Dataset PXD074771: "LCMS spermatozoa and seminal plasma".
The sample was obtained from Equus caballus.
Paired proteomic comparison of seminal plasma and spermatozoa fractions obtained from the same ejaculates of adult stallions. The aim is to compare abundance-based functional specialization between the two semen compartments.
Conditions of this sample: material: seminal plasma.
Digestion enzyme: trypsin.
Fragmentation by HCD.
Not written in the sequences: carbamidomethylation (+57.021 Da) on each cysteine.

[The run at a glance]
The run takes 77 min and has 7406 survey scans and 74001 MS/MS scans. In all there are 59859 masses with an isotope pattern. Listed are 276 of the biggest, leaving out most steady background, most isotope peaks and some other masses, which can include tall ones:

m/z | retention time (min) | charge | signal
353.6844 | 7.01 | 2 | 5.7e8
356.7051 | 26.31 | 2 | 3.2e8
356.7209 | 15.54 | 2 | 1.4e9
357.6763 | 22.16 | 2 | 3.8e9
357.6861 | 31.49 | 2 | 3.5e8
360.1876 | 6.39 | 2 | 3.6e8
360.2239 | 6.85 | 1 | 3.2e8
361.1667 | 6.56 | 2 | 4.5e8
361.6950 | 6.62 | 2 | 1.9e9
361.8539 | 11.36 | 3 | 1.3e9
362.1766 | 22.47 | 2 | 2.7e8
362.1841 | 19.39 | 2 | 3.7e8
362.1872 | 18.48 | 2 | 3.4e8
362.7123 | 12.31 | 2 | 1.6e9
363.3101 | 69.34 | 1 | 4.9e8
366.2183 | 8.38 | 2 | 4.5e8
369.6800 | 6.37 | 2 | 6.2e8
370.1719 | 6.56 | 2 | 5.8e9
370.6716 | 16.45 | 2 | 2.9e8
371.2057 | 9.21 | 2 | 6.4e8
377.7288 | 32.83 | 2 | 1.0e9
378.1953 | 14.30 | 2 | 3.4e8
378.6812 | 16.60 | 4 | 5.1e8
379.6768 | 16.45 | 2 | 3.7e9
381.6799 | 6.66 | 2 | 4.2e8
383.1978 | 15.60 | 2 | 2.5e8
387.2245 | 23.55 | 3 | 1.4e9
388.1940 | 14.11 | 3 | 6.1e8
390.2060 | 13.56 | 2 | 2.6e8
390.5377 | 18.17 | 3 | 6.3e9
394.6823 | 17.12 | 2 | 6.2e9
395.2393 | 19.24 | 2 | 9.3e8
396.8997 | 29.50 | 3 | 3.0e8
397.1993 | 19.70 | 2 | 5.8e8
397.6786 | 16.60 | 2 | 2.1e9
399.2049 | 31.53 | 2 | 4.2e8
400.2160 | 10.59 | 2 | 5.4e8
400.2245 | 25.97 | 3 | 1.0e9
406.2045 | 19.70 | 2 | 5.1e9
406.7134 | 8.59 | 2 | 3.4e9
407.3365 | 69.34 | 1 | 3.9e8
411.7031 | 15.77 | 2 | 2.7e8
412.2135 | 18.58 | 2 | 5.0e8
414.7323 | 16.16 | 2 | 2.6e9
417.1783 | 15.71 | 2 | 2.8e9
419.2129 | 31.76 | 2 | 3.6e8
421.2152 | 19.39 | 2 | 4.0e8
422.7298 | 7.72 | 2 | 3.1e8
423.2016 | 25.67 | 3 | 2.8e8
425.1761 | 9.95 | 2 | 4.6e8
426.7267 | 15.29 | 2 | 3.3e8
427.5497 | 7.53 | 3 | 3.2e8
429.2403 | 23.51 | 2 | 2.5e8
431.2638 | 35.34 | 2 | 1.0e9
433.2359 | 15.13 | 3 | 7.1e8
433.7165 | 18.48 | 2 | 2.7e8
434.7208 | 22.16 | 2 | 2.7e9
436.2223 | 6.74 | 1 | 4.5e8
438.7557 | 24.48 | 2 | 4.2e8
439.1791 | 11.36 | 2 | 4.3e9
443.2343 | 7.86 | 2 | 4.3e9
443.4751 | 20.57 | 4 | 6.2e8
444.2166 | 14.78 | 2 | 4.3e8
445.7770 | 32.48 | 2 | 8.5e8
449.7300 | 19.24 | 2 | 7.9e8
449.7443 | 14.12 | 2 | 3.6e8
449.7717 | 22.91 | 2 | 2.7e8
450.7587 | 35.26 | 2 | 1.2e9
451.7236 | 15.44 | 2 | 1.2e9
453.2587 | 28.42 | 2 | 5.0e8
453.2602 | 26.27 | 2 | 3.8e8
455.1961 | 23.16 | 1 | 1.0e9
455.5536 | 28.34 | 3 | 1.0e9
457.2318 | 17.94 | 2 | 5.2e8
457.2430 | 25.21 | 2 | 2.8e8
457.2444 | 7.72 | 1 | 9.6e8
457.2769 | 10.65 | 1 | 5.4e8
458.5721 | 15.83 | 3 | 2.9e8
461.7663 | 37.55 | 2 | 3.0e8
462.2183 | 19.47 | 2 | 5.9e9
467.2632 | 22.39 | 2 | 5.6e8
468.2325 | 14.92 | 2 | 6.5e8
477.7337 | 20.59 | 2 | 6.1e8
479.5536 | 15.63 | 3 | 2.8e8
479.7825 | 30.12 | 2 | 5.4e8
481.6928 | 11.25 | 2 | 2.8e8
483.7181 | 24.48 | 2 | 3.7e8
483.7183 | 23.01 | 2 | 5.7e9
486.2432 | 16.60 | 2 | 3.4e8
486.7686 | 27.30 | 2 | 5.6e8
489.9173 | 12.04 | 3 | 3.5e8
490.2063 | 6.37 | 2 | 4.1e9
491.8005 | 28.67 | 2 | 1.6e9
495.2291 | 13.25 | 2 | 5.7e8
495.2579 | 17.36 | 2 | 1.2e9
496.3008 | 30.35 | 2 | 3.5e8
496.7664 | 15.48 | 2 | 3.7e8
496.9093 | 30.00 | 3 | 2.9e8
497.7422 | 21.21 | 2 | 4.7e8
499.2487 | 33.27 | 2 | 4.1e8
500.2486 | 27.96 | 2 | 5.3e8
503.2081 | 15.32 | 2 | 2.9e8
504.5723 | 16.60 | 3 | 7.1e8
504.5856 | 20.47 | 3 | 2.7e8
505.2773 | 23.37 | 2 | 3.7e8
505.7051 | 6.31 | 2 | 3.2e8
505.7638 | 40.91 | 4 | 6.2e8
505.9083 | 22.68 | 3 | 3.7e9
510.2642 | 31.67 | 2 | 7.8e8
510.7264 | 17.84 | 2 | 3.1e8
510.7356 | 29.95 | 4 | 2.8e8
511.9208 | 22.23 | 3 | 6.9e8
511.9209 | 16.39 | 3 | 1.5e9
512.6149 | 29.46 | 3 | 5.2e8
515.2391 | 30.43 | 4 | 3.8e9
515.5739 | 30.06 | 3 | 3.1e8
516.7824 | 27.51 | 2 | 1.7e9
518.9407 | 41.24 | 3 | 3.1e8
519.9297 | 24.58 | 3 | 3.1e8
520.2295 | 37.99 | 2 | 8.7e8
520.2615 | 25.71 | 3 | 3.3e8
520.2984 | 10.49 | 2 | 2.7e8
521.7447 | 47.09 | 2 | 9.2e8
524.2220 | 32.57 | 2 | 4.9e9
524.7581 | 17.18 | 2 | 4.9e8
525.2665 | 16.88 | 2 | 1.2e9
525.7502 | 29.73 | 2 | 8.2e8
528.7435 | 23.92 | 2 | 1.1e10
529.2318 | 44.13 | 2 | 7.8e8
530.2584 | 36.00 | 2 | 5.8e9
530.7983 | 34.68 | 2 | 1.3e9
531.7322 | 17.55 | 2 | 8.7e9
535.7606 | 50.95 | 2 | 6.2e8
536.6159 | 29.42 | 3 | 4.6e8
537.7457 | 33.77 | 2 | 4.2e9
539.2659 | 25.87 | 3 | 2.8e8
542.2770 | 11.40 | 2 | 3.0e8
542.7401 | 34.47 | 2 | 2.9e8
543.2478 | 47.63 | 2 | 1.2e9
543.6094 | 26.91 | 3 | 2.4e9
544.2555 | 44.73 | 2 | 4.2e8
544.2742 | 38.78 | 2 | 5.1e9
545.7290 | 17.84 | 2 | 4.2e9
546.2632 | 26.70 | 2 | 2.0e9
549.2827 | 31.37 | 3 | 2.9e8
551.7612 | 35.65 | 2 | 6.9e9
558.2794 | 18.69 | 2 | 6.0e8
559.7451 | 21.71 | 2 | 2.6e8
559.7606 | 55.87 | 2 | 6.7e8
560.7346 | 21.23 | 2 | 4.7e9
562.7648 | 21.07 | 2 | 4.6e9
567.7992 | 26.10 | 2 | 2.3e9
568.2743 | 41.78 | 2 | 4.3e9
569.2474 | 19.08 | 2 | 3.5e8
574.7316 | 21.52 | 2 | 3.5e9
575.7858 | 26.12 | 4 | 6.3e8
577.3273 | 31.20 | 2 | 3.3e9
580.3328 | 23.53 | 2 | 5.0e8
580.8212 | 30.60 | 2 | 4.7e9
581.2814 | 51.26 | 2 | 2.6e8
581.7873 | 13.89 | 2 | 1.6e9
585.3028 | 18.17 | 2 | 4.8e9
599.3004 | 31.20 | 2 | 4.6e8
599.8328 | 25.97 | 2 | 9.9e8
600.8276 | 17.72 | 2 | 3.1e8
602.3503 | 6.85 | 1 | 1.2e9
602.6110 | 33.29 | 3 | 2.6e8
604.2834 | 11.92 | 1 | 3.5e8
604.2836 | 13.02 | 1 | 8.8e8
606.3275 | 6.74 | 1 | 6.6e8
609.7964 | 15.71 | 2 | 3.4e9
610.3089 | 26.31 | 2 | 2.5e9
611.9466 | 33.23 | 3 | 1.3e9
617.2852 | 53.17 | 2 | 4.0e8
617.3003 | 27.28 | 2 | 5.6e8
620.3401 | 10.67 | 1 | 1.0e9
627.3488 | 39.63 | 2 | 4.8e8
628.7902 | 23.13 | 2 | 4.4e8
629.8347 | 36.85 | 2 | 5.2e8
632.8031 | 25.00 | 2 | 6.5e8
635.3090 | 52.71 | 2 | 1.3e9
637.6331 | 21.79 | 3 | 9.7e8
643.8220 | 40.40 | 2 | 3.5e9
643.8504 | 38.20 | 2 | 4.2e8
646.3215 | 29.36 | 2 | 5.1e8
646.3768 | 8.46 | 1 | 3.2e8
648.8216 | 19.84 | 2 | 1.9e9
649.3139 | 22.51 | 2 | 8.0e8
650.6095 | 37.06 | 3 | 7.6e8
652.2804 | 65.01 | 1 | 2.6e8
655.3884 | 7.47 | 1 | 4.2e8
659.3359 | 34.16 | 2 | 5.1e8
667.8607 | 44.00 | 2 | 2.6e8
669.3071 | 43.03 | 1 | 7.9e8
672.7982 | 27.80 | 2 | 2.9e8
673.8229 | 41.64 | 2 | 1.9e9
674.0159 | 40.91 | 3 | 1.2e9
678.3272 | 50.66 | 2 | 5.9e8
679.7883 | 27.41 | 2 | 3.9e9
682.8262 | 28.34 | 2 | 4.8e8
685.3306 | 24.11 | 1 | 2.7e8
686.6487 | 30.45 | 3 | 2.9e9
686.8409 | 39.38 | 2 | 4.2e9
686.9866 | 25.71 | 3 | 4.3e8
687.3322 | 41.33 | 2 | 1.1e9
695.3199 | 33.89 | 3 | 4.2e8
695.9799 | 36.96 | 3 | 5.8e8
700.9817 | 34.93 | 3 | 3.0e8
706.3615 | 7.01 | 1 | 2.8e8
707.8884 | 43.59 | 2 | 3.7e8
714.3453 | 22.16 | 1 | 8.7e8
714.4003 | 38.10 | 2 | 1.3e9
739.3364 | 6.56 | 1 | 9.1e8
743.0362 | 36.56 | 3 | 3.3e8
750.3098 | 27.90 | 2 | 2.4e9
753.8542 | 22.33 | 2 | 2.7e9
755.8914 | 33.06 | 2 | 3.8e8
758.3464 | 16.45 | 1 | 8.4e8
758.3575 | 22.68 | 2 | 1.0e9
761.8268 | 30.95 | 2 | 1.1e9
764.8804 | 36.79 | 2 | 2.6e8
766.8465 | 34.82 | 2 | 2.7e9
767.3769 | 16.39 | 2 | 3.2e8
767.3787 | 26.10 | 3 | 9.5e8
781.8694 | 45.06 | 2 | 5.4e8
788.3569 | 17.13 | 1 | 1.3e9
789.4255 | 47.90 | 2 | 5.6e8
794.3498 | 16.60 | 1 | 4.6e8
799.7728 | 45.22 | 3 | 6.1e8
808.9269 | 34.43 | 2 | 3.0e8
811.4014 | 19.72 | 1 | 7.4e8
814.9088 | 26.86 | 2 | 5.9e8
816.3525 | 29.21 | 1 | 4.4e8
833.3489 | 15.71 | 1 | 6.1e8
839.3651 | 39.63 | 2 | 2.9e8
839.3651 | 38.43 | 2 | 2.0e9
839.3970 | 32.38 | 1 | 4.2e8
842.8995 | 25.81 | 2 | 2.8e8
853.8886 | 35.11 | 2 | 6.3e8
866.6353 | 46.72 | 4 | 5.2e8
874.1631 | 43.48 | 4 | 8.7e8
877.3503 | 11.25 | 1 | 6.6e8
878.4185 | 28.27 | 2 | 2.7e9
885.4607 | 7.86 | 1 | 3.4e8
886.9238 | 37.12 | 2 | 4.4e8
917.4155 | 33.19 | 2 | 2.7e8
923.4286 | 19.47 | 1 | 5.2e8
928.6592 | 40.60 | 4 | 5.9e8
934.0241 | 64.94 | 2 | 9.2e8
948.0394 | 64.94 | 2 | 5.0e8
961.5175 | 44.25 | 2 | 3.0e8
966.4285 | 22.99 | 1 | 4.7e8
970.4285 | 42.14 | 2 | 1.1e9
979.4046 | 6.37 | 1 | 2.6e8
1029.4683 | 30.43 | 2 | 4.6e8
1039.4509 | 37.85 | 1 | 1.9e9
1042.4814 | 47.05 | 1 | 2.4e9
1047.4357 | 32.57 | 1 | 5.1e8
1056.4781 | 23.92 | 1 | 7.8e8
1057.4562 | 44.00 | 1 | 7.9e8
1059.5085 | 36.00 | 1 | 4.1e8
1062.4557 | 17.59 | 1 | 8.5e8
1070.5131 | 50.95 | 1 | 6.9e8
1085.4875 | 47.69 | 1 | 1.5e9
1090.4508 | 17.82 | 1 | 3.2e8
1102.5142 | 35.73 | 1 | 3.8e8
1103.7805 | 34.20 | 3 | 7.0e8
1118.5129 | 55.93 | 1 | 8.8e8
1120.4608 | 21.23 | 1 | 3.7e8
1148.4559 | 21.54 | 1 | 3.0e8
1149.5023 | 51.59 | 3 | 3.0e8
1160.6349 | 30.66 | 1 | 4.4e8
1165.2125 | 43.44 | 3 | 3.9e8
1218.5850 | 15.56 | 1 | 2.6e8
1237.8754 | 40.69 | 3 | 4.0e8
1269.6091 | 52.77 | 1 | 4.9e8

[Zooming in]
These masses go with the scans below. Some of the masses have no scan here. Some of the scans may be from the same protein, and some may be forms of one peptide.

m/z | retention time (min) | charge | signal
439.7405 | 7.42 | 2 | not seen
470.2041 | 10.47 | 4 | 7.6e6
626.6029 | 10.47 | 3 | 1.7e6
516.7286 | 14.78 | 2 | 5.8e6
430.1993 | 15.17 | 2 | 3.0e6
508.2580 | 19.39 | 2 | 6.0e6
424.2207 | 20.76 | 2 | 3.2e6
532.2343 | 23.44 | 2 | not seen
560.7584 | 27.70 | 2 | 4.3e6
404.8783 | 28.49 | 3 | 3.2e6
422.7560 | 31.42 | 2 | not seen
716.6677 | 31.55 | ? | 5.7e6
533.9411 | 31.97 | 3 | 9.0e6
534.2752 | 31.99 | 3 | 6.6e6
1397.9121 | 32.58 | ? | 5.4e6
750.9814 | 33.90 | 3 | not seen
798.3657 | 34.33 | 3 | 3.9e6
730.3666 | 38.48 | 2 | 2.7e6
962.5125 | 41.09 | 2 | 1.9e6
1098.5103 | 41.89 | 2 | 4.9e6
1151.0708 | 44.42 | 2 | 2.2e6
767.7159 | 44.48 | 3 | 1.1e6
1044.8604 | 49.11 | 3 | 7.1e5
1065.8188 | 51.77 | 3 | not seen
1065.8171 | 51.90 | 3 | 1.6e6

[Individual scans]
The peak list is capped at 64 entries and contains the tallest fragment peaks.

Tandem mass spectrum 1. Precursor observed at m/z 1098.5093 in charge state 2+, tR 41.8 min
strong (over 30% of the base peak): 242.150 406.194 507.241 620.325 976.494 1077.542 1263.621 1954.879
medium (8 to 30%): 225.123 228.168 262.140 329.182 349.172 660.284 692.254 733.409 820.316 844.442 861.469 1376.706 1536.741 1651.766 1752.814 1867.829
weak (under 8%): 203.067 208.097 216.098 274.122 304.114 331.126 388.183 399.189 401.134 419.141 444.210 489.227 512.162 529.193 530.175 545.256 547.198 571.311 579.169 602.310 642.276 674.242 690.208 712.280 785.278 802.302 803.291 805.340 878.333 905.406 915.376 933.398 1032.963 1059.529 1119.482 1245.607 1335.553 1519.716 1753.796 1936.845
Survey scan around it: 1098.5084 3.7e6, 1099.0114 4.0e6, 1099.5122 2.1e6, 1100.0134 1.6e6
Matched peaks:
m/z 262.140: y2 +DK
m/z 349.172: y3 +S
m/z 406.194: y4 +G
m/z 507.241: y5 +T
m/z 620.325: y6 +L
m/z 733.409: y7 +L
m/z 861.469: y8 +Q
m/z 976.494: y9 +D
m/z 1077.542: y10 +T
m/z 1263.621: y11 +W
m/z 1376.706: y12 +L
m/z 1536.741: y13 +C
m/z 1651.766: y14 +D
m/z 1752.814: y15 +T
m/z 1867.829: y16 +D
m/z 1954.879: y17 +S
m/z 242.150: b2 +LQ
m/z 329.182: b3 +S
m/z 444.210: b4 +D
m/z 545.256: b5 +T
m/z 660.284: b6 +D
m/z 820.316: b7 +C
m/z 933.398: b8 +L
m/z 1119.482: b9 +W
m/z 1335.553: b11 +TD
m/z 388.183: y4-H2O
m/z 489.227: y5-H2O
m/z 602.310: y6-H2O
m/z 844.442: y8-NH3
m/z 1059.529: y10-H2O
m/z 1245.607: y11-H2O
m/z 1519.716: y13-NH3
m/z 1936.845: y17-H2O
m/z 1032.963: y18-H2O(2+)
m/z 225.123: b2-NH3
m/z 642.276: b6-H2O
m/z 802.302: b7-H2O
m/z 803.291: b7-NH3
m/z 905.406: a8
m/z 203.067: int. SD
m/z 216.098: int. QS
m/z 274.122: int. CL
m/z 304.114: int. SDT
m/z 331.126: int. QSD
m/z 419.141: int. SDTD
Potential peptides:
1. LQSDTDCLWTDQLLTGSDK [near certain]
Source protein: Metalloproteinase inhibitor 1 (TIMP1, O02722)

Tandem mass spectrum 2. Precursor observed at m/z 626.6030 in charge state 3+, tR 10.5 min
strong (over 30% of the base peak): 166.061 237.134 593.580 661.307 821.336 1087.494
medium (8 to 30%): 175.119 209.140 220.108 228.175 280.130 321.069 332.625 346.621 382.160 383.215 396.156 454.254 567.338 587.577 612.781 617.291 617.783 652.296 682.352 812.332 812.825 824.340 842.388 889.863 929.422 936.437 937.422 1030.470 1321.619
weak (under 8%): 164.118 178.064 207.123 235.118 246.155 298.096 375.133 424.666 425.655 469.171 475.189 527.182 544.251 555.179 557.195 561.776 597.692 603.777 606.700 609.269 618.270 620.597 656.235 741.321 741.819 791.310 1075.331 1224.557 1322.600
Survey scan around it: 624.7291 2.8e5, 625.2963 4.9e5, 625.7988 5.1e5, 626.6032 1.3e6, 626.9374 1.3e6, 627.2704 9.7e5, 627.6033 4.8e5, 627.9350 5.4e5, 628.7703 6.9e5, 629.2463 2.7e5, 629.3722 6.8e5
Matched peaks:
m/z 175.119: y1 +R
m/z 246.155: y2 +A
m/z 383.215: y3 +H
m/z 454.254: y4 +A
m/z 567.338: y5 +L
m/z 682.352: y6 +D
m/z 842.388: y7 +C
m/z 929.422: y8 +S
m/z 1030.470: y9 +T
m/z 1087.494: y10 +G
m/z 544.251: y10(2+)
m/z 1224.557: y11 +H
m/z 612.781: y11(2+)
m/z 1321.619: y12 +P
m/z 661.307: y12(2+)
m/z 741.321: y13(2+) +C
m/z 821.336: y14(2+) +C
m/z 889.863: y15(2+) +H
m/z 593.580: y15(3+)
m/z 237.134: b2 +VH
m/z 557.195: b4 +CC
m/z 791.310: b6 +PH
m/z 396.156: b6(2+)
m/z 424.666: b7(2+) +G
m/z 475.189: b8(2+) +T
m/z 656.235: b11(2+) +SCD
m/z 603.777: y11-H2O(2+)
m/z 652.296: y12-H2O(2+)
m/z 812.332: y14-H2O(2+)
m/z 812.825: y14-NH3(2+)
m/z 209.140: a2
m/z 620.597: prec-H2O(3+)
m/z 207.123: int. PH-CO
m/z 235.118: int. PH
m/z 298.096: int. HC
m/z 321.069: int. CC
m/z 555.179: int. HCCP
m/z 741.819: y13(2+)+i
Potential peptides:
1. VHCCPHGTSCDLAHAR [near certain]
Source protein: Progranulin (GRN, F7AB03)

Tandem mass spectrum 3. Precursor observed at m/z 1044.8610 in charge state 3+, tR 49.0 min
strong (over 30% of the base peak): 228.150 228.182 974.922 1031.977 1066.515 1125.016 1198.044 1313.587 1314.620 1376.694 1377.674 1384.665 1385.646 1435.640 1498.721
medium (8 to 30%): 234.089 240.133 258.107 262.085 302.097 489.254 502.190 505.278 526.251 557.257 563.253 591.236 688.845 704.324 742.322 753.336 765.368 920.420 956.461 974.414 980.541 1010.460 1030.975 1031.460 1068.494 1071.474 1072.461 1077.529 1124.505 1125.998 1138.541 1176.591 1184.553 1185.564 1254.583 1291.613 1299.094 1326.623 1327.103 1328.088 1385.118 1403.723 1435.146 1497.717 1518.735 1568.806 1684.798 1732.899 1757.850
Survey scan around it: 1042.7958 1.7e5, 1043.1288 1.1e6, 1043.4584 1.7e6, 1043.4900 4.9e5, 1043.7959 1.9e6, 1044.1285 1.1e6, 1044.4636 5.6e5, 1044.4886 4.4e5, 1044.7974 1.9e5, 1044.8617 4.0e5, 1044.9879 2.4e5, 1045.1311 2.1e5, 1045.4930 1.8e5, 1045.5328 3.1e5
Matched peaks:
m/z 505.278: y5
m/z 1066.515: y10
m/z 1376.694: y14
m/z 688.845: y14(2+)
m/z 1010.460: b10
m/z 1254.583: b12 +PF
m/z 765.368: b14(2+) +QF
m/z 1732.899: y17-NH3
m/z 240.133: b3-H2O
Potential peptides:
1. GSLPAGEHNFPFQFLLPAAAPTSFEGPFGK with an M+1 precursor [toss-up]
Source protein: Arrestin domain-containing protein 1 (ARRDC1, A0A5F5PST6), if the peptide is right

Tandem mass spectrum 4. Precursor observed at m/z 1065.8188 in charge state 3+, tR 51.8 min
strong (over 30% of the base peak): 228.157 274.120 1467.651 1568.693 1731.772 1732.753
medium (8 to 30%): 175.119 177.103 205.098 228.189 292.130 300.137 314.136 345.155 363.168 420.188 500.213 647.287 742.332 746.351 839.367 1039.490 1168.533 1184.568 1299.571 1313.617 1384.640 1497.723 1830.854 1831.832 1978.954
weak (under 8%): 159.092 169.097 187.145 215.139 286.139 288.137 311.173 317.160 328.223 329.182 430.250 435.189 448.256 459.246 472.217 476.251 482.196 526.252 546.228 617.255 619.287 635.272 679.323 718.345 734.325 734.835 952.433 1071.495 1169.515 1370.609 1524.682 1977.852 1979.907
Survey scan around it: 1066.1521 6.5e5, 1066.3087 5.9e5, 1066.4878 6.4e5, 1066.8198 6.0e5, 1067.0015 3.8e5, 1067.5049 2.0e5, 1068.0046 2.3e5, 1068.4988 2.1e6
Matched peaks:
m/z 175.119: y1 +R
m/z 459.246: y3 +FH
m/z 679.323: y5 +GY
m/z 839.367: y6 +C
m/z 420.188: y6(2+)
m/z 952.433: y7 +L
m/z 1039.490: y8 +S
m/z 1168.533: y9 +E
m/z 1299.571: y10 +M
m/z 1370.609: y11 +A
m/z 1467.651: y12 +P
m/z 734.325: y12(2+)
m/z 1568.693: y13 +T
m/z 1731.772: y14 +Y
m/z 1830.854: y15 +V
m/z 205.098: b2 +GF
m/z 292.130: b3 +S
m/z 363.168: b4 +A
m/z 476.251: b5 +L
m/z 274.120: b3-H2O
m/z 345.155: b4-H2O
m/z 177.103: a2
m/z 448.256: a5
m/z 169.097: int. AP
m/z 286.139: int. LGD
m/z 288.137: int. TW
m/z 300.137: int. PAM
m/z 314.136: int. PDT
m/z 329.182: int. SALG
m/z 500.213: int. PDTW
m/z 647.287: int. PDTWF
m/z 746.351: int. PDTWFV
m/z 159.092: W immonium
Potential peptides:
1. GFSALGDAPDTWFVYTPAMESLCGYFHR [near certain]
Source protein: Metalloproteinase inhibitor 1 (TIMP1, O02722)
Probable co-eluting peptide: TAFDEAIAELDTLSEESYK [z=2] - b4 435.189, y4 526.252, b6 635.272, y6 742.332, y9 1071.495, y10 1184.568, y11 1313.617

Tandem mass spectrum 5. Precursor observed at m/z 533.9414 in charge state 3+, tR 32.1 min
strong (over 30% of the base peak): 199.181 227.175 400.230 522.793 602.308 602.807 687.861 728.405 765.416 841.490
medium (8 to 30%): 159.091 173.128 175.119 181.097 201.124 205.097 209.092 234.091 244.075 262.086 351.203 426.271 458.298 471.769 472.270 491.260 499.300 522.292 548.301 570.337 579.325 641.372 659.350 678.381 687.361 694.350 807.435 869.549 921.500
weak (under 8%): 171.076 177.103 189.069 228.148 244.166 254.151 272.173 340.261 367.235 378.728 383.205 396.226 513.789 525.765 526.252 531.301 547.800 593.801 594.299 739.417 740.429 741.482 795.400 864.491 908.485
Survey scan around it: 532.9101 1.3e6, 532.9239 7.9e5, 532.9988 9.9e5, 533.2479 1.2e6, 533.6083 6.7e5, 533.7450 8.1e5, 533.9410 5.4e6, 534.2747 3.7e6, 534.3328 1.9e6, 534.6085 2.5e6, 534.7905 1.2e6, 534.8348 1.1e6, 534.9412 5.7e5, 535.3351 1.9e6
Matched peaks:
m/z 175.119: y1 +R
m/z 272.173: y2 +P
m/z 378.728: y6(2+)
m/z 471.769: y7(2+) +W
m/z 522.292: y8(2+) +T
m/z 602.308: y9(2+) +C
m/z 687.361: y11(2+) +GL
m/z 739.417: y6-NH3
m/z 209.092: b2-H2O
m/z 159.091: W immonium
Potential peptides:
1. EPGLCTWQSLRPR [very likely]
Source protein: Metalloproteinase inhibitor 1 (TIMP1, O02722)
Probable co-eluting peptide: LLLSAAVPAGR [z=2] - b2 227.175, b3 340.261, y4 400.230, y5 499.300, y6 570.337, y7 641.372, y8 728.405, y9 841.490

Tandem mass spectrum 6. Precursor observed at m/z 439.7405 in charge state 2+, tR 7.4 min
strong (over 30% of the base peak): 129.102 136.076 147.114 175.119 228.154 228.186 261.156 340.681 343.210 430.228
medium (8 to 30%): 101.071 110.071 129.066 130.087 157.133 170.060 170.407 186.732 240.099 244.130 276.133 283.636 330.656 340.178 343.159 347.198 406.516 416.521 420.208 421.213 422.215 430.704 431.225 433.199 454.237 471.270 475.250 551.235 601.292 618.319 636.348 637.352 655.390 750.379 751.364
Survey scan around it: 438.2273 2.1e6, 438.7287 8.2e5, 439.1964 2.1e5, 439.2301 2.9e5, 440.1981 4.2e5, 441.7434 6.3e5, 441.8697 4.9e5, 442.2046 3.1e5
Matched peaks:
m/z 147.114: y1 +K
m/z 261.156: y2 +N
m/z 475.250: y4 +VD
m/z 750.379: y6 +FQ
m/z 618.319: b5
m/z 129.102: y1-H2O
m/z 130.087: y1-NH3
m/z 244.130: y2-NH3
m/z 601.292: b5-NH3
m/z 431.225: prec-NH3(2+)
m/z 343.159: int. QVD
m/z 101.071: Q immonium
Potential peptides:
1. KFQVDNK [likely]
Source protein: Alpha-2-macroglobulin (A2M, F6RI47), if the peptide is right

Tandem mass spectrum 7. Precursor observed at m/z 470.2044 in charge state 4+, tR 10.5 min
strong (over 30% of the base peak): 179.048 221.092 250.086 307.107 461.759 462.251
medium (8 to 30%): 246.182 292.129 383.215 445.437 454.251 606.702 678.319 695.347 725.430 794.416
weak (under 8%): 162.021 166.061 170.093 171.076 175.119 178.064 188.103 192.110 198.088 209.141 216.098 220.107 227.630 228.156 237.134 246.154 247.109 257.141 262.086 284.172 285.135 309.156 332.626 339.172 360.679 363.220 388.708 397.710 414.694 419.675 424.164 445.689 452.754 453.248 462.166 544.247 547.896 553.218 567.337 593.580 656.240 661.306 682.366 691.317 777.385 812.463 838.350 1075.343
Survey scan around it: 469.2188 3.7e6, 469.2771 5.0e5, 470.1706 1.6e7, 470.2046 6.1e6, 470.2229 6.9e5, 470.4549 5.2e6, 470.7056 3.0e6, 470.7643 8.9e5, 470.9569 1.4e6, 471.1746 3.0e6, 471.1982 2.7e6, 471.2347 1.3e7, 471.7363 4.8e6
The same neutral mass as scan 2, at another charge and at about the same time. The peaks in common include scan 2's y2, y3, y4, y5, y6, y10(2+), y12(2+) and y15(3+).
Matched peaks:
m/z 175.119: y1 +R
m/z 246.154: y2 +A
m/z 383.215: y3 +H
m/z 192.110: y3(2+)
m/z 454.251: y4 +A
m/z 227.630: y4(2+)
m/z 567.337: y5 +L
m/z 284.172: y5(2+)
m/z 682.366: y6 +D
m/z 544.247: y10(2+)
m/z 661.306: y12(2+) +PH
m/z 547.896: y14(3+) +CC
m/z 593.580: y15(3+) +H
m/z 445.437: y15(4+)
m/z 237.134: b2 +VH
m/z 656.240: b11(2+)
m/z 209.141: a2
m/z 445.689: y15(4+)+i
Potential peptides:
1. VHCCPHGTSCDLAHAR [very likely]
Source protein: Progranulin (GRN, F7AB03)

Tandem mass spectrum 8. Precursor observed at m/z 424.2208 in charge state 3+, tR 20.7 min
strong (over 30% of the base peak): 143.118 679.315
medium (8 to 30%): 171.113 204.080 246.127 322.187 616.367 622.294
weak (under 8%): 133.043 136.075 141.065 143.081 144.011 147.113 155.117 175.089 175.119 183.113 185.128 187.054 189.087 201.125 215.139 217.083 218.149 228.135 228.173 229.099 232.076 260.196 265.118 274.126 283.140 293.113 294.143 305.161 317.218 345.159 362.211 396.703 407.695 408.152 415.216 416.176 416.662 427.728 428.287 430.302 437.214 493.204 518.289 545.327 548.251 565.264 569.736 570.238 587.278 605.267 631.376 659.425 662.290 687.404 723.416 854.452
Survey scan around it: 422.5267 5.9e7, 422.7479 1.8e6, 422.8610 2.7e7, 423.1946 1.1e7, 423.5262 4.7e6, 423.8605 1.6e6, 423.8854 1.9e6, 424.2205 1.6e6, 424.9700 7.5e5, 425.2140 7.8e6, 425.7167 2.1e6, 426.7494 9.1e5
Matched peaks:
m/z 147.113: y1 +K
m/z 218.149: y2 +A
m/z 428.287: y4 +PL
m/z 723.416: y7 +GTH
m/z 362.211: y7(2+)
m/z 854.452: y8 +M
m/z 427.728: y8(2+)
m/z 345.159: b3 +CLA
m/z 201.125: y2-NH3
m/z 133.043: a1
m/z 246.127: a2
Potential peptides:
1. CLAAMGTHPLAK with an M+1 precursor [very likely]
Source protein: Progranulin (GRN, F7AB03)

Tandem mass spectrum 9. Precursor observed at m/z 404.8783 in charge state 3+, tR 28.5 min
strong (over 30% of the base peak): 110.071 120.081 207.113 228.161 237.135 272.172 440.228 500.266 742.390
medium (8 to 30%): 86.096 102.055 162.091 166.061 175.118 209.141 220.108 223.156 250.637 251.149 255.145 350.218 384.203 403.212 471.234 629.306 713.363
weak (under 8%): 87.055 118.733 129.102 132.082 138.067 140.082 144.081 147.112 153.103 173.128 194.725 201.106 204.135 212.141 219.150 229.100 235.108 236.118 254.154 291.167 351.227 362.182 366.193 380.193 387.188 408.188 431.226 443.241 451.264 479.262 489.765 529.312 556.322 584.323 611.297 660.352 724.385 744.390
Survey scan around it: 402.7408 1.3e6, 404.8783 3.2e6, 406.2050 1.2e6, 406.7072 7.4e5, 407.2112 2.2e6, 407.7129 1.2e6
Matched peaks:
m/z 175.118: y1 +R
m/z 272.172: y2 +P
m/z 403.212: y3 +M
m/z 500.266: y4 +P
m/z 250.637: y4(2+)
m/z 629.306: y5 +E
m/z 742.390: y6 +L
m/z 440.228: y7(2+) +H
m/z 489.765: y8(2+) +V
m/z 235.108: b2 +SF
m/z 471.234: b4 +VH
m/z 236.118: b4(2+)
m/z 584.323: b5 +L
m/z 713.363: b6 +E
m/z 255.145: y2-NH3
m/z 611.297: y5-H2O
m/z 724.385: y6-H2O
m/z 431.226: y7-H2O(2+)
m/z 207.113: a2
m/z 443.241: a4
m/z 556.322: a5
m/z 201.106: int. PM-CO
m/z 209.141: int. VH-CO
m/z 223.156: int. HL-CO
m/z 229.100: int. PM
m/z 237.135: int. VH
m/z 251.149: int. HL
m/z 350.218: int. VHL
m/z 362.182: int. HLE-H2O
m/z 380.193: int. HLE
m/z 384.203: int. FVH
m/z 479.262: int. VHLE
m/z 86.096: L/I immonium
m/z 102.055: E immonium
m/z 110.071: H immonium
m/z 120.081: F immonium
Potential peptides:
1. SFVHLEPMPR [near certain]
Source protein: Alpha-2-macroglobulin (A2M, F6RI47)

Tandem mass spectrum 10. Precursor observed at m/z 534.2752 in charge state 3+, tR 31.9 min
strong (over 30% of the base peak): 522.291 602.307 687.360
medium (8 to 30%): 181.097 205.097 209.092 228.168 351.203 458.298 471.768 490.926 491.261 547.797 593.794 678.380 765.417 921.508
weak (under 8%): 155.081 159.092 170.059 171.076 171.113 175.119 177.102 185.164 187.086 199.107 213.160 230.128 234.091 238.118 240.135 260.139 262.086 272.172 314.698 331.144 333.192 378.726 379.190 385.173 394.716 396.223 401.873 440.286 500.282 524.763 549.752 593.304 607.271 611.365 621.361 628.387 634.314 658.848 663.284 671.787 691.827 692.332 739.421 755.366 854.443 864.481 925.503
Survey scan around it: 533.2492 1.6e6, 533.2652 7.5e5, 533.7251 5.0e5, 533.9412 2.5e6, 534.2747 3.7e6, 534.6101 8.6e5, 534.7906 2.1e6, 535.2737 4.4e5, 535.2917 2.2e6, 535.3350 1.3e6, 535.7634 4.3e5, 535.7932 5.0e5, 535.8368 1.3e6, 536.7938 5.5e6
Matched peaks:
m/z 175.119: y1 +R
m/z 272.172: y2 +P
m/z 628.387: y5 +SLR
m/z 314.698: y5(2+)
m/z 378.726: y6(2+) +Q
m/z 471.768: y7(2+) +W
m/z 522.291: y8(2+) +T
m/z 602.307: y9(2+) +C
m/z 658.848: y10(2+) +L
m/z 687.360: y11(2+) +G
m/z 490.926: y12(3+) +P
m/z 611.365: y5-NH3
m/z 739.421: y6-NH3
m/z 925.503: y7-NH3
m/z 593.304: y9-H2O(2+)
m/z 593.794: y9-NH3(2+)
m/z 209.092: b2-H2O
m/z 199.107: a2
m/z 155.081: int. PG
m/z 171.113: int. GL
m/z 234.091: int. CT-CO
m/z 262.086: int. CT
m/z 331.144: int. GLC
m/z 159.092: W immonium
m/z 491.261: y12(3+)+i
Potential peptides:
1. EPGLCTWQSLRPR with an M+1 precursor [near certain]
Source protein: Metalloproteinase inhibitor 1 (TIMP1, O02722)

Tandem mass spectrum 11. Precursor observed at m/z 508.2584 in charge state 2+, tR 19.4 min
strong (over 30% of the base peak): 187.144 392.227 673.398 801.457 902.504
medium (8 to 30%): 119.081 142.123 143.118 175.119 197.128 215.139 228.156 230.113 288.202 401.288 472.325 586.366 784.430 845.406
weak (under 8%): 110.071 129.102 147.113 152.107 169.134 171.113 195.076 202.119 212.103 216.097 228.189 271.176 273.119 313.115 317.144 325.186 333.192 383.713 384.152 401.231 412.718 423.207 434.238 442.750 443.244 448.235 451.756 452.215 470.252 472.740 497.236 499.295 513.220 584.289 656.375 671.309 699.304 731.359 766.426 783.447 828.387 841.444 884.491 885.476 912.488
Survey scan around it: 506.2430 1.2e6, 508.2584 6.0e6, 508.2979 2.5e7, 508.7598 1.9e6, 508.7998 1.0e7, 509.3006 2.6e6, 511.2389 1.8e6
Matched peaks:
m/z 147.113: y1 +K
m/z 333.192: y2 +W
m/z 470.252: y3 +H
m/z 584.289: y4 +N
m/z 731.359: y5 +F
m/z 845.406: y6 +N
m/z 423.207: y6(2+)
m/z 472.740: y7(2+) +V
m/z 171.113: b2 +AV
m/z 129.102: y1-H2O
m/z 828.387: y6-NH3
m/z 143.118: a2
m/z 110.071: H immonium
Potential peptides:
1. AVNFNHWK [very likely]
Source protein: LY6/PLAUR domain containing 4 (LYPD4, A0A9L0TMG4)
Probable co-eluting peptide: ITQSNAILR [z=2] - y1 175.119, b2 215.139, y2 288.202, y3 401.288, y4 472.325, y5 586.366, y6 673.398, y7 801.457, y8 902.504

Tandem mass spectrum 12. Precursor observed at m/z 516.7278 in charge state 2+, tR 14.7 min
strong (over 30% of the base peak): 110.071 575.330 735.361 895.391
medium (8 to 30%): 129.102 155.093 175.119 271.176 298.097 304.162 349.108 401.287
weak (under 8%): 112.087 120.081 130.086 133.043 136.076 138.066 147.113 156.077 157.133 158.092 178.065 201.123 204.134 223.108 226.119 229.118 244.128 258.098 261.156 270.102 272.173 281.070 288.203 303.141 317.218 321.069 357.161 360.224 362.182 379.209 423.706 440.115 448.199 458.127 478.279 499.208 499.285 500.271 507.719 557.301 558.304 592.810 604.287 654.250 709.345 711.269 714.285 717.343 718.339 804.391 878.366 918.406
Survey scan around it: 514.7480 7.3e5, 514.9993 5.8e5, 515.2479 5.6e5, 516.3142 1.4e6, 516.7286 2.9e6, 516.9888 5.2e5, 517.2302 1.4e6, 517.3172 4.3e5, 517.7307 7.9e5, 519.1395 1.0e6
Matched peaks:
m/z 175.119: y1 +R
m/z 379.209: y3 +GF
m/z 478.279: y4 +V
m/z 575.330: y5 +P
m/z 735.361: y6 +C
m/z 895.391: y7 +C
m/z 448.199: y7(2+)
m/z 298.097: b2 +HC
m/z 458.127: b3 +C
m/z 654.250: b5 +PV
m/z 711.269: b6 +G
m/z 158.092: y1-NH3
m/z 362.182: y3-NH3
m/z 558.304: y5-NH3
m/z 718.339: y6-NH3
m/z 878.366: y7-NH3
m/z 440.115: b3-H2O
m/z 270.102: a2
m/z 507.719: prec-H2O(2+)
m/z 321.069: int. CC
m/z 357.161: int. CPV
m/z 110.071: H immonium
m/z 112.087: R-NH3 immonium
m/z 120.081: F immonium
m/z 133.043: C(cam) immonium
Potential peptides:
1. HCCPVGFR [near certain]
Source protein: Progranulin (GRN, F7AB03)

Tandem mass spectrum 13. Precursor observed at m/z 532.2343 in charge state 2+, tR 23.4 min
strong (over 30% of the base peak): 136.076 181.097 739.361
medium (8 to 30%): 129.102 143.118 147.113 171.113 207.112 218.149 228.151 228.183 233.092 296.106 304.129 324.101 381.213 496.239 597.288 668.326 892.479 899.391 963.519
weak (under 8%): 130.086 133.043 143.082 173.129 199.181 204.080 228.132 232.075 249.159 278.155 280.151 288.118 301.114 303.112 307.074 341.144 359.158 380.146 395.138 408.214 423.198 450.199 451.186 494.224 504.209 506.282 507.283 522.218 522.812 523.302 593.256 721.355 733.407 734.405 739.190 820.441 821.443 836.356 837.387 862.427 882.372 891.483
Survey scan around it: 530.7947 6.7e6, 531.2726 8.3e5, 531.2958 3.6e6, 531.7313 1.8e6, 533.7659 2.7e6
Matched peaks: none made
Potential peptides: no reliable match
Seems to contain ions of: YCAATDYAK [z=2] - y1 147.113, y2 218.149, b2 324.101, y3 381.213, b3 395.138, y4 496.239, y5 597.288, y6 668.326, y7 739.361, y8 899.391

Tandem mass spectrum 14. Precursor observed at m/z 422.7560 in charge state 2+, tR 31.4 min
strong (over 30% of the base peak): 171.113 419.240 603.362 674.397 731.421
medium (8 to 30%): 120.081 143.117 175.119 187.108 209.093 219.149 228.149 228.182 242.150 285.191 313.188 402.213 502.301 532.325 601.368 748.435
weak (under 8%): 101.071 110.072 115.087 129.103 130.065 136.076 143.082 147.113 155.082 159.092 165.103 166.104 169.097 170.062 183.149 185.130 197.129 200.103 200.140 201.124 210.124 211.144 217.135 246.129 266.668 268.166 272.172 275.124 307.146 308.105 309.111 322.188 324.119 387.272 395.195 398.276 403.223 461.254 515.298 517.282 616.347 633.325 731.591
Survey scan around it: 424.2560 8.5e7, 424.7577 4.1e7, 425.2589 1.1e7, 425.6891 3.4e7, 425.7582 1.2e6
Matched peaks:
m/z 175.119: y1 +R
m/z 322.188: y2 +F
m/z 419.240: y3 +P
m/z 532.325: y4 +L
m/z 266.668: y4(2+)
m/z 603.362: y5 +A
m/z 674.397: y6 +A
m/z 731.421: y7 +G
m/z 171.113: b2 +LG
m/z 242.150: b3 +A
m/z 313.188: b4 +A
m/z 402.213: y3-NH3
m/z 515.298: y4-NH3
m/z 143.117: a2
m/z 285.191: a4
m/z 115.087: int. AA-CO
m/z 143.082: int. AA
m/z 183.149: int. LP-CO
m/z 185.130: int. AL
m/z 200.103: int. GAA
m/z 211.144: int. LP
m/z 120.081: F immonium
Potential peptides:
1. LGAALPFR [near certain]
Source protein: Arrestin domain-containing protein 1 (ARRDC1, A0A5F5PST6)

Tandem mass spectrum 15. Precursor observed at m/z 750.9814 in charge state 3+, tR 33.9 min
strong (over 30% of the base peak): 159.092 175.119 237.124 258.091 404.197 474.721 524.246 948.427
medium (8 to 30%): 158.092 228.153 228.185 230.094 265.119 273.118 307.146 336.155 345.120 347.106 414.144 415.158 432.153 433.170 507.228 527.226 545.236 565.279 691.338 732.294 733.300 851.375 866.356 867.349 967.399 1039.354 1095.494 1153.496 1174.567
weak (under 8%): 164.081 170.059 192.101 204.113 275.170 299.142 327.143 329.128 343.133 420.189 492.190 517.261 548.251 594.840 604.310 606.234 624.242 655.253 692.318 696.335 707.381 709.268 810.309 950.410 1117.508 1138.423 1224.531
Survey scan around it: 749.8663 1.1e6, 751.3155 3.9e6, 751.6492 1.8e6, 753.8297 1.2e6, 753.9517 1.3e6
Matched peaks:
m/z 307.146: y2 +CK
m/z 404.197: y3 +P
m/z 604.310: y5 +SI
m/z 691.338: y6 +S
m/z 851.375: y7 +C
m/z 948.427: y8 +P
m/z 474.721: y8(2+)
m/z 1095.494: y9 +F
m/z 548.251: y9(2+)
m/z 265.119: b2 +TY
m/z 336.155: b3 +A
m/z 624.242: b6 +AGC
m/z 810.309: b8 +GE
m/z 606.234: b6-H2O
m/z 1039.354: b10-H2O
m/z 1138.423: b11-H2O
m/z 237.124: a2
m/z 345.120: int. PCS
m/z 432.153: int. PCSS
m/z 492.190: int. FPCS
m/z 545.236: int. PCSSI
Potential peptides:
1. TYAAGCGECSVFPCSSIPCK [near certain]
Source protein: Metalloproteinase inhibitor 1 (TIMP1, O02722)

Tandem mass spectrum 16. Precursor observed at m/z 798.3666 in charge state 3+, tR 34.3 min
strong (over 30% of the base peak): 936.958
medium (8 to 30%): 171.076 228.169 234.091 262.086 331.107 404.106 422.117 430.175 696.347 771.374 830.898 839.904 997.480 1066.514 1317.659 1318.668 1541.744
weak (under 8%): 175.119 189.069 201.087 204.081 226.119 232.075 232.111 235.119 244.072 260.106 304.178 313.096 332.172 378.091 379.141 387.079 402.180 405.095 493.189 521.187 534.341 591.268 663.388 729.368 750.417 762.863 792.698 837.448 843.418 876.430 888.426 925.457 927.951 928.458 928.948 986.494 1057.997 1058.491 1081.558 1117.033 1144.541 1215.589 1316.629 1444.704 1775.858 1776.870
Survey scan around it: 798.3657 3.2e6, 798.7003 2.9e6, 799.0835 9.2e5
Matched peaks:
m/z 175.119: y1 +R
m/z 534.341: y4 +FVI
m/z 663.388: y5 +E
m/z 750.417: y6 +S
m/z 837.448: y7 +S
m/z 997.480: y8 +C
m/z 1144.541: y9 +F
m/z 1215.589: y10 +A
m/z 1316.629: y11 +T
m/z 1444.704: y12 +Q
m/z 1541.744: y13 +P
m/z 771.374: y13(2+)
m/z 839.904: y14(2+) +H
m/z 1775.858: y15 +P
m/z 888.426: y15(2+)
m/z 936.958: y16(2+) +P
m/z 986.494: y17(2+) +V
m/z 1066.514: y18(2+) +C
m/z 1117.033: y19(2+) +T
m/z 262.086: b2 +CT
m/z 422.117: b3 +C
m/z 521.187: b4 +V
m/z 762.863: y13-NH3(2+)
m/z 830.898: y14-H2O(2+)
m/z 927.951: y16-H2O(2+)
m/z 1057.997: y18-NH3(2+)
m/z 244.072: b2-H2O
m/z 404.106: b3-H2O
m/z 234.091: a2
m/z 493.189: a4
m/z 792.698: prec-NH3(3+)
m/z 226.119: int. PQ
m/z 232.111: int. CV-CO
m/z 235.119: int. PH
m/z 260.106: int. CV
m/z 332.172: int. PPH
m/z 379.141: int. AFC
m/z 928.458: y16-H2O(2+)+i
m/z 1058.491: y18-NH3(2+)+i
m/z 1776.870: y15+i
Potential peptides:
1. CTCVPPHPQTAFCSSEFVIR [near certain]
Source protein: Metalloproteinase inhibitor 1 (TIMP1, O02722)

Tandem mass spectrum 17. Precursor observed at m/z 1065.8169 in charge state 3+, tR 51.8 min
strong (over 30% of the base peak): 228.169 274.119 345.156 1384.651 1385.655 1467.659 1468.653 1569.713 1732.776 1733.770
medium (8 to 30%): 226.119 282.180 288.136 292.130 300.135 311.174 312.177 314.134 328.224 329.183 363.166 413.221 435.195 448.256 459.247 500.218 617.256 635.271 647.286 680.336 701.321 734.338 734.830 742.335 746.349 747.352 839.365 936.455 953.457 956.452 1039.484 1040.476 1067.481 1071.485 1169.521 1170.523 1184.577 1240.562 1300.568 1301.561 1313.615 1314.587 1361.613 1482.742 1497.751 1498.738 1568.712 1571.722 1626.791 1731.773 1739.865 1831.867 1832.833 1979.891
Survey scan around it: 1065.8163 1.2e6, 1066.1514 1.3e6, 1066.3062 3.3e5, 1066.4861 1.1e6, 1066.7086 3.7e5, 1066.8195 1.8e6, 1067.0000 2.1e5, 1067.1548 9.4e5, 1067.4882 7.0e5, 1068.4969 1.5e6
Same precursor as scan 4 and at about the same time. The peaks in common include that scan's b4, y3, y6, y8, y12, y12(2+), y13 and y14.
Matched peaks:
m/z 312.177: y2 +HR
m/z 459.247: y3 +F
m/z 839.365: y6 +CGY
m/z 1039.484: y8 +SL
m/z 1467.659: y12
m/z 734.338: y12(2+)
m/z 1568.712: y13 +T
m/z 1731.773: y14 +Y
m/z 1569.713: y27(2+)
m/z 292.130: b3 +GFS
m/z 363.166: b4 +A
m/z 274.119: b3-H2O
m/z 345.156: b4-H2O
m/z 701.321: b8-H2O
m/z 314.134: int. PDT
m/z 329.183: int. SALG
m/z 500.218: int. PDTW
m/z 647.286: int. PDTWF
m/z 746.349: int. PDTWFV
Potential peptides:
1. GFSALGDAPDTWFVYTPAMESLCGYFHR [very likely]
Source protein: Metalloproteinase inhibitor 1 (TIMP1, O02722)
Probable co-eluting peptide: TAFDEAIAELDTLSEESYK [z=2] - b6 635.271, y9 1071.485, y10 1184.577, y11 1313.615, y12 1384.651

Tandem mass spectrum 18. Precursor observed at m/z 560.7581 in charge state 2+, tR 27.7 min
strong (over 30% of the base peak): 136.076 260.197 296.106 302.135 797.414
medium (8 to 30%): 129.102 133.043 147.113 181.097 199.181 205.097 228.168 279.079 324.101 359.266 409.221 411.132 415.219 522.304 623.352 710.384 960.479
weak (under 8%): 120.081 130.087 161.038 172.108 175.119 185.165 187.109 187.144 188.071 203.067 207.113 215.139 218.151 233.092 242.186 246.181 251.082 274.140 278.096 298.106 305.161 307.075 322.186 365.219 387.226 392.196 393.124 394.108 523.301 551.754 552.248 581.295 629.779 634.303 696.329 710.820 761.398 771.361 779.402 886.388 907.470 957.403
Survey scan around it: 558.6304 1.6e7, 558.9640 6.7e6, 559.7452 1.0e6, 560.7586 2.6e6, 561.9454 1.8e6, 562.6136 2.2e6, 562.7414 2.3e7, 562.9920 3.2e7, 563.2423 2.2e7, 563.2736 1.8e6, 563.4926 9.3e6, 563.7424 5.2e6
Matched peaks:
m/z 175.119: y1 +R
m/z 322.186: y2 +F
m/z 409.221: y3 +S
m/z 522.304: y4 +L
m/z 623.352: y5 +T
m/z 710.384: y6 +S
m/z 797.414: y7 +S
m/z 960.479: y8 +Y
m/z 324.101: b2 +CY
m/z 411.132: b3 +S
m/z 305.161: y2-NH3
m/z 392.196: y3-NH3
m/z 779.402: y7-H2O
m/z 393.124: b3-H2O
m/z 133.043: a1
m/z 296.106: a2
m/z 551.754: prec-H2O(2+)
m/z 552.248: prec-NH3(2+)
m/z 187.144: int. TL-CO
m/z 215.139: int. TL
m/z 120.081: F immonium
m/z 136.076: Y immonium
Potential peptides:
1. CYSSTLSFR [near certain]
Source protein: LY6/PLAUR domain containing 4 (LYPD4, A0A9L0TMG4)

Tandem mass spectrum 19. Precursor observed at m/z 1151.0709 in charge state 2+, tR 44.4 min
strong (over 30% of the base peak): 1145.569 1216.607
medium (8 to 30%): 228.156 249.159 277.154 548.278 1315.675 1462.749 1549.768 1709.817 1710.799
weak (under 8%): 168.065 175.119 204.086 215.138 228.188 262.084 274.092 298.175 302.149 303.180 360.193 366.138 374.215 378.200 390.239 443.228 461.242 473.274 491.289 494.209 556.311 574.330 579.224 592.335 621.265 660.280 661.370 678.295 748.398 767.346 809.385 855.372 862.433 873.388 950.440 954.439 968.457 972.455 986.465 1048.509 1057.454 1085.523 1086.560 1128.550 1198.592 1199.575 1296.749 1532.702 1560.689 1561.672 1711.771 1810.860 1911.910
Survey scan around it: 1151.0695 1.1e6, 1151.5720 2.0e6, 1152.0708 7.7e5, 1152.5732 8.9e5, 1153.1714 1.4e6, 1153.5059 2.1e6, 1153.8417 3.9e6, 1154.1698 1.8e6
Matched peaks:
m/z 175.119: y1 +R
m/z 303.180: y2 +Q
m/z 374.215: y3 +A
m/z 461.242: y4 +S
m/z 548.278: y5 +S
m/z 661.370: y6 +L
m/z 748.398: y7 +S
m/z 862.433: y8 +N
m/z 1048.509: y9 +W
m/z 1145.569: y10 +P
m/z 1216.607: y11 +A
m/z 1315.675: y12 +V
m/z 1462.749: y13 +F
m/z 1549.768: y14 +S
m/z 1709.817: y15 +C
m/z 1810.860: y16 +T
m/z 1911.910: y17 +T
m/z 277.154: b2 +LY
m/z 390.239: b3 +I
m/z 491.289: b4 +T
m/z 592.335: b5 +T
m/z 986.465: b8 +CSF
m/z 1085.523: b9 +V
m/z 443.228: y4-H2O
m/z 1128.550: y10-NH3
m/z 1198.592: y11-H2O
m/z 1199.575: y11-NH3
m/z 473.274: b4-H2O
m/z 574.330: b5-H2O
m/z 968.457: b8-H2O
m/z 249.159: a2
m/z 215.138: int. IT
m/z 262.084: int. TC
m/z 360.193: int. YIT-H2O
m/z 378.200: int. YIT
m/z 494.209: int. CSFV
Potential peptides:
1. LYITTCSFVAPWNSLSSAQR [near certain]
Source protein: Metalloproteinase inhibitor 1 (TIMP1, O02722)

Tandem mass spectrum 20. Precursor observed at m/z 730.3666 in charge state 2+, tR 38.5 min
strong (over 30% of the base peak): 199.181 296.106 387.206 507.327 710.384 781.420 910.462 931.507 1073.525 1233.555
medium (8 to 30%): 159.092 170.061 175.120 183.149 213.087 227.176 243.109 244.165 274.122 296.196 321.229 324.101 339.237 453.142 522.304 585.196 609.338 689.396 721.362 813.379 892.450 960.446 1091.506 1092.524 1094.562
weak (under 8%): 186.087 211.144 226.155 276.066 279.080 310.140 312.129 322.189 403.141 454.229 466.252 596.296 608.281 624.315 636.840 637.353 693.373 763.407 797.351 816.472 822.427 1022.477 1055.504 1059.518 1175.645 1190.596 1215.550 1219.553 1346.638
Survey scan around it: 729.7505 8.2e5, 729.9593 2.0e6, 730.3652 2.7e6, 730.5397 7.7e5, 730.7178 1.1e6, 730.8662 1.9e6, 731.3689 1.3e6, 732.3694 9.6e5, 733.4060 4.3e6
Matched peaks:
m/z 175.120: y1 +R
m/z 322.189: y2 +F
m/z 522.304: y4 +SL
m/z 609.338: y5 +S
m/z 710.384: y6 +T
m/z 781.420: y7 +A
m/z 910.462: y8 +E
m/z 1073.525: y9 +Y
m/z 1233.555: y10 +C
m/z 1346.638: y11 +L
m/z 227.176: b2 +LL
m/z 387.206: b3 +C
m/z 763.407: y7-H2O
m/z 892.450: y8-H2O
m/z 1055.504: y9-H2O
m/z 1215.550: y10-H2O
m/z 608.281: y10-H2O(2+)
m/z 199.181: a2
m/z 721.362: prec-H2O(2+)
m/z 274.122: int. LC
m/z 296.106: int. CY-CO
m/z 324.101: int. CY
m/z 453.142: int. CYE
Potential peptides:
1. LLCYEATSSLFR [near certain]
Source protein: LY6/PLAUR domain containing 4 (LYPD4, A0A9L0TMG4)

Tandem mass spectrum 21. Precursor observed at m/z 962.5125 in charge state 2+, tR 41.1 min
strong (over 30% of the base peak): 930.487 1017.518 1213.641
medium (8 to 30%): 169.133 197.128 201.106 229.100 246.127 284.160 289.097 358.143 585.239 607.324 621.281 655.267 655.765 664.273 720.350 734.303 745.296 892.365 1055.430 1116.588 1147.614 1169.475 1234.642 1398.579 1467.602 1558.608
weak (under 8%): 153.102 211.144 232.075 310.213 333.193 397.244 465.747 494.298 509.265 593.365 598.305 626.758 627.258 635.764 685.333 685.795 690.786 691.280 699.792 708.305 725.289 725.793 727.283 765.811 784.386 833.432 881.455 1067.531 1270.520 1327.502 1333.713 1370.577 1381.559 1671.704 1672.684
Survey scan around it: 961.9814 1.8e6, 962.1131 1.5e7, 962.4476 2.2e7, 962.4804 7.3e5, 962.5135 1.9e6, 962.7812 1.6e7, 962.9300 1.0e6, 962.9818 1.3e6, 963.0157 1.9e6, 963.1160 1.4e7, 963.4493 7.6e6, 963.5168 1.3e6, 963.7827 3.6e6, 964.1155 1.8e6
Matched peaks:
m/z 1147.614: y11
m/z 1234.642: y12 +S
m/z 1333.713: y13 +V
Potential peptides:
1. QVSYLVSPPGLSIASYSR [toss-up]
Source protein: LY6/PLAUR domain containing 4 (LYPD4, A0A9L0TMG4), if the peptide is right

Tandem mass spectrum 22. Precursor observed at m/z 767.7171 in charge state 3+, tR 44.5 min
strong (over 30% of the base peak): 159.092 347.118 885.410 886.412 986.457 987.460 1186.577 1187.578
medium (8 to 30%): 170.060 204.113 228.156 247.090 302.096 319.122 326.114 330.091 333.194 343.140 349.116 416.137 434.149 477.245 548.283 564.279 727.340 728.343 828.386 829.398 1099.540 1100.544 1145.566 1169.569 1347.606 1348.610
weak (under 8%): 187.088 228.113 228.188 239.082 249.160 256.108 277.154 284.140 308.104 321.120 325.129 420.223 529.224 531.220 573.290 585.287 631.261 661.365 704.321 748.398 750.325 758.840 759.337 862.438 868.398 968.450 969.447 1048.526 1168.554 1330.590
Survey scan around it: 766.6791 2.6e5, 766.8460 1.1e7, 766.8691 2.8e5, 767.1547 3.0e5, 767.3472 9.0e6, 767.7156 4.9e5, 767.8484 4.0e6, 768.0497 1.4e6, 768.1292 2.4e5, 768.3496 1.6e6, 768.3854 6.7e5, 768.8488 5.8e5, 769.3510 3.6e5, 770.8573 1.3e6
The same neutral mass as scan 19, at another charge and at about the same time. Shared peaks include scan 19's b2, b8, y5, y6, y7, y8, y9 and y10.
Matched peaks:
m/z 548.283: y5
m/z 661.365: y6 +L
m/z 748.398: y7 +S
m/z 862.438: y8 +N
m/z 1048.526: y9 +W
m/z 1145.566: y10 +P
m/z 573.290: y10(2+)
m/z 277.154: b2 +LY
m/z 986.457: b8
m/z 564.279: y10-H2O(2+)
m/z 968.450: b8-H2O
m/z 249.160: a2
m/z 349.116: int. TCS
m/z 159.092: W immonium
Potential peptides:
1. LYITTCSFVAPWNSLSSAQR [very likely]
Source protein: Metalloproteinase inhibitor 1 (TIMP1, O02722)
Probable co-eluting peptide: WCSLTGTYSGSWK [z=2] - y2 333.194, b2 347.118, y3 420.223, b3 434.149, y4 477.245, y6 727.340, y7 828.386, y8 885.410, y10 1099.540, y11 1186.577

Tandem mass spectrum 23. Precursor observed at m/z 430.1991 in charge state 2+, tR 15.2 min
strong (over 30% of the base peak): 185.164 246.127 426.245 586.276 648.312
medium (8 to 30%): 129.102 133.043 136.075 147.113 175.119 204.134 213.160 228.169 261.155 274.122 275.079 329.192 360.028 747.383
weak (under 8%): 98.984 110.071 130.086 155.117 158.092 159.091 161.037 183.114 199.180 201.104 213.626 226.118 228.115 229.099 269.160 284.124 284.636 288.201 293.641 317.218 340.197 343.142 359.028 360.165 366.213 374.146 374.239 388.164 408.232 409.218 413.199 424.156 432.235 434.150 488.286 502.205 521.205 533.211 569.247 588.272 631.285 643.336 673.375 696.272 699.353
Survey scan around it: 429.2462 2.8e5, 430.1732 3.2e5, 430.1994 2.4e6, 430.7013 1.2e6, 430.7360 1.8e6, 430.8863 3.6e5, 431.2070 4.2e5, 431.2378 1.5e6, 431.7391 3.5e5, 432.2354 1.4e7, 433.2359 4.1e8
Matched peaks:
m/z 175.119: y1 +R
m/z 329.192: y3 +PG
m/z 426.245: y4 +P
m/z 213.626: y4(2+)
m/z 586.276: y5 +C
m/z 293.641: y5(2+)
m/z 699.353: y6 +I
m/z 274.122: b2 +CI
m/z 434.150: b3 +C
m/z 158.092: y1-NH3
m/z 408.232: y4-H2O
m/z 409.218: y4-NH3
m/z 569.247: y5-NH3
m/z 133.043: a1
m/z 246.127: a2
Potential peptides:
1. CICPPGR [near certain]
Source protein: Fibulin-7 (FBLN7, F6WD07)

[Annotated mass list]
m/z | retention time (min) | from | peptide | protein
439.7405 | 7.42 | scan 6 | KFQVDNK (uncertain) | A2M, if the peptide is right
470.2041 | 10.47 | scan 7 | VHCCPHGTSCDLAHAR | GRN
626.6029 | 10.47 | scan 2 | VHCCPHGTSCDLAHAR | GRN
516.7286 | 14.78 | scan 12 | HCCPVGFR | GRN
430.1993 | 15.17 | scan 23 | CICPPGR | FBLN7
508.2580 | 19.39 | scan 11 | AVNFNHWK | LYPD4
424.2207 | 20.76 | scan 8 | CLAAMGTHPLAK with an M+1 precursor | GRN
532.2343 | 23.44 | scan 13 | not assigned | -
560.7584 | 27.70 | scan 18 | CYSSTLSFR | LYPD4
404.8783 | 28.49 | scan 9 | SFVHLEPMPR | A2M
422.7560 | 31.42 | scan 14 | LGAALPFR | ARRDC1
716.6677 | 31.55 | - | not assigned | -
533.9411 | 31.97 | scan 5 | EPGLCTWQSLRPR | TIMP1
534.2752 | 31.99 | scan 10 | EPGLCTWQSLRPR with an M+1 precursor | TIMP1
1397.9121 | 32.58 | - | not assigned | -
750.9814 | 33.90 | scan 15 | TYAAGCGECSVFPCSSIPCK | TIMP1
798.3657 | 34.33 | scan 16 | CTCVPPHPQTAFCSSEFVIR | TIMP1
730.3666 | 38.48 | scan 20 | LLCYEATSSLFR | LYPD4
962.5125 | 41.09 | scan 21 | QVSYLVSPPGLSIASYSR (uncertain) | LYPD4, if the peptide is right
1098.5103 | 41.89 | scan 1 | LQSDTDCLWTDQLLTGSDK | TIMP1
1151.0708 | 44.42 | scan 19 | LYITTCSFVAPWNSLSSAQR | TIMP1
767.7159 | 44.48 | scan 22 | LYITTCSFVAPWNSLSSAQR | TIMP1
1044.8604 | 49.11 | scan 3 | GSLPAGEHNFPFQFLLPAAAPTSFEGPFGK with an M+1 precursor (uncertain) | ARRDC1, if the peptide is right
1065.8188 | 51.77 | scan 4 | GFSALGDAPDTWFVYTPAMESLCGYFHR | TIMP1
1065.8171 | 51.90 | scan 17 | GFSALGDAPDTWFVYTPAMESLCGYFHR | TIMP1

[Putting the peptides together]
- Scans 1, 4, 5, 10, 15, 16, 17, 19 and 22: 6 peptides of Metalloproteinase inhibitor 1 (TIMP1, O02722). These scans cover residues 24-43, 71-98, 117-136, 142-180 and 193-205 of its 207 residues.
- Scans 2, 7, 8 and 12: 3 peptides of Progranulin (GRN, F7AB03). These scans cover residues 169-196 and 558-565 of its 594 residues.
- Scans 11, 18 and 20: 3 peptides of LY6/PLAUR domain containing 4 (LYPD4, A0A9L0TMG4). These scans cover residues 27-46 and 170-178 of its 246 residues. Scan 21 may belong here too.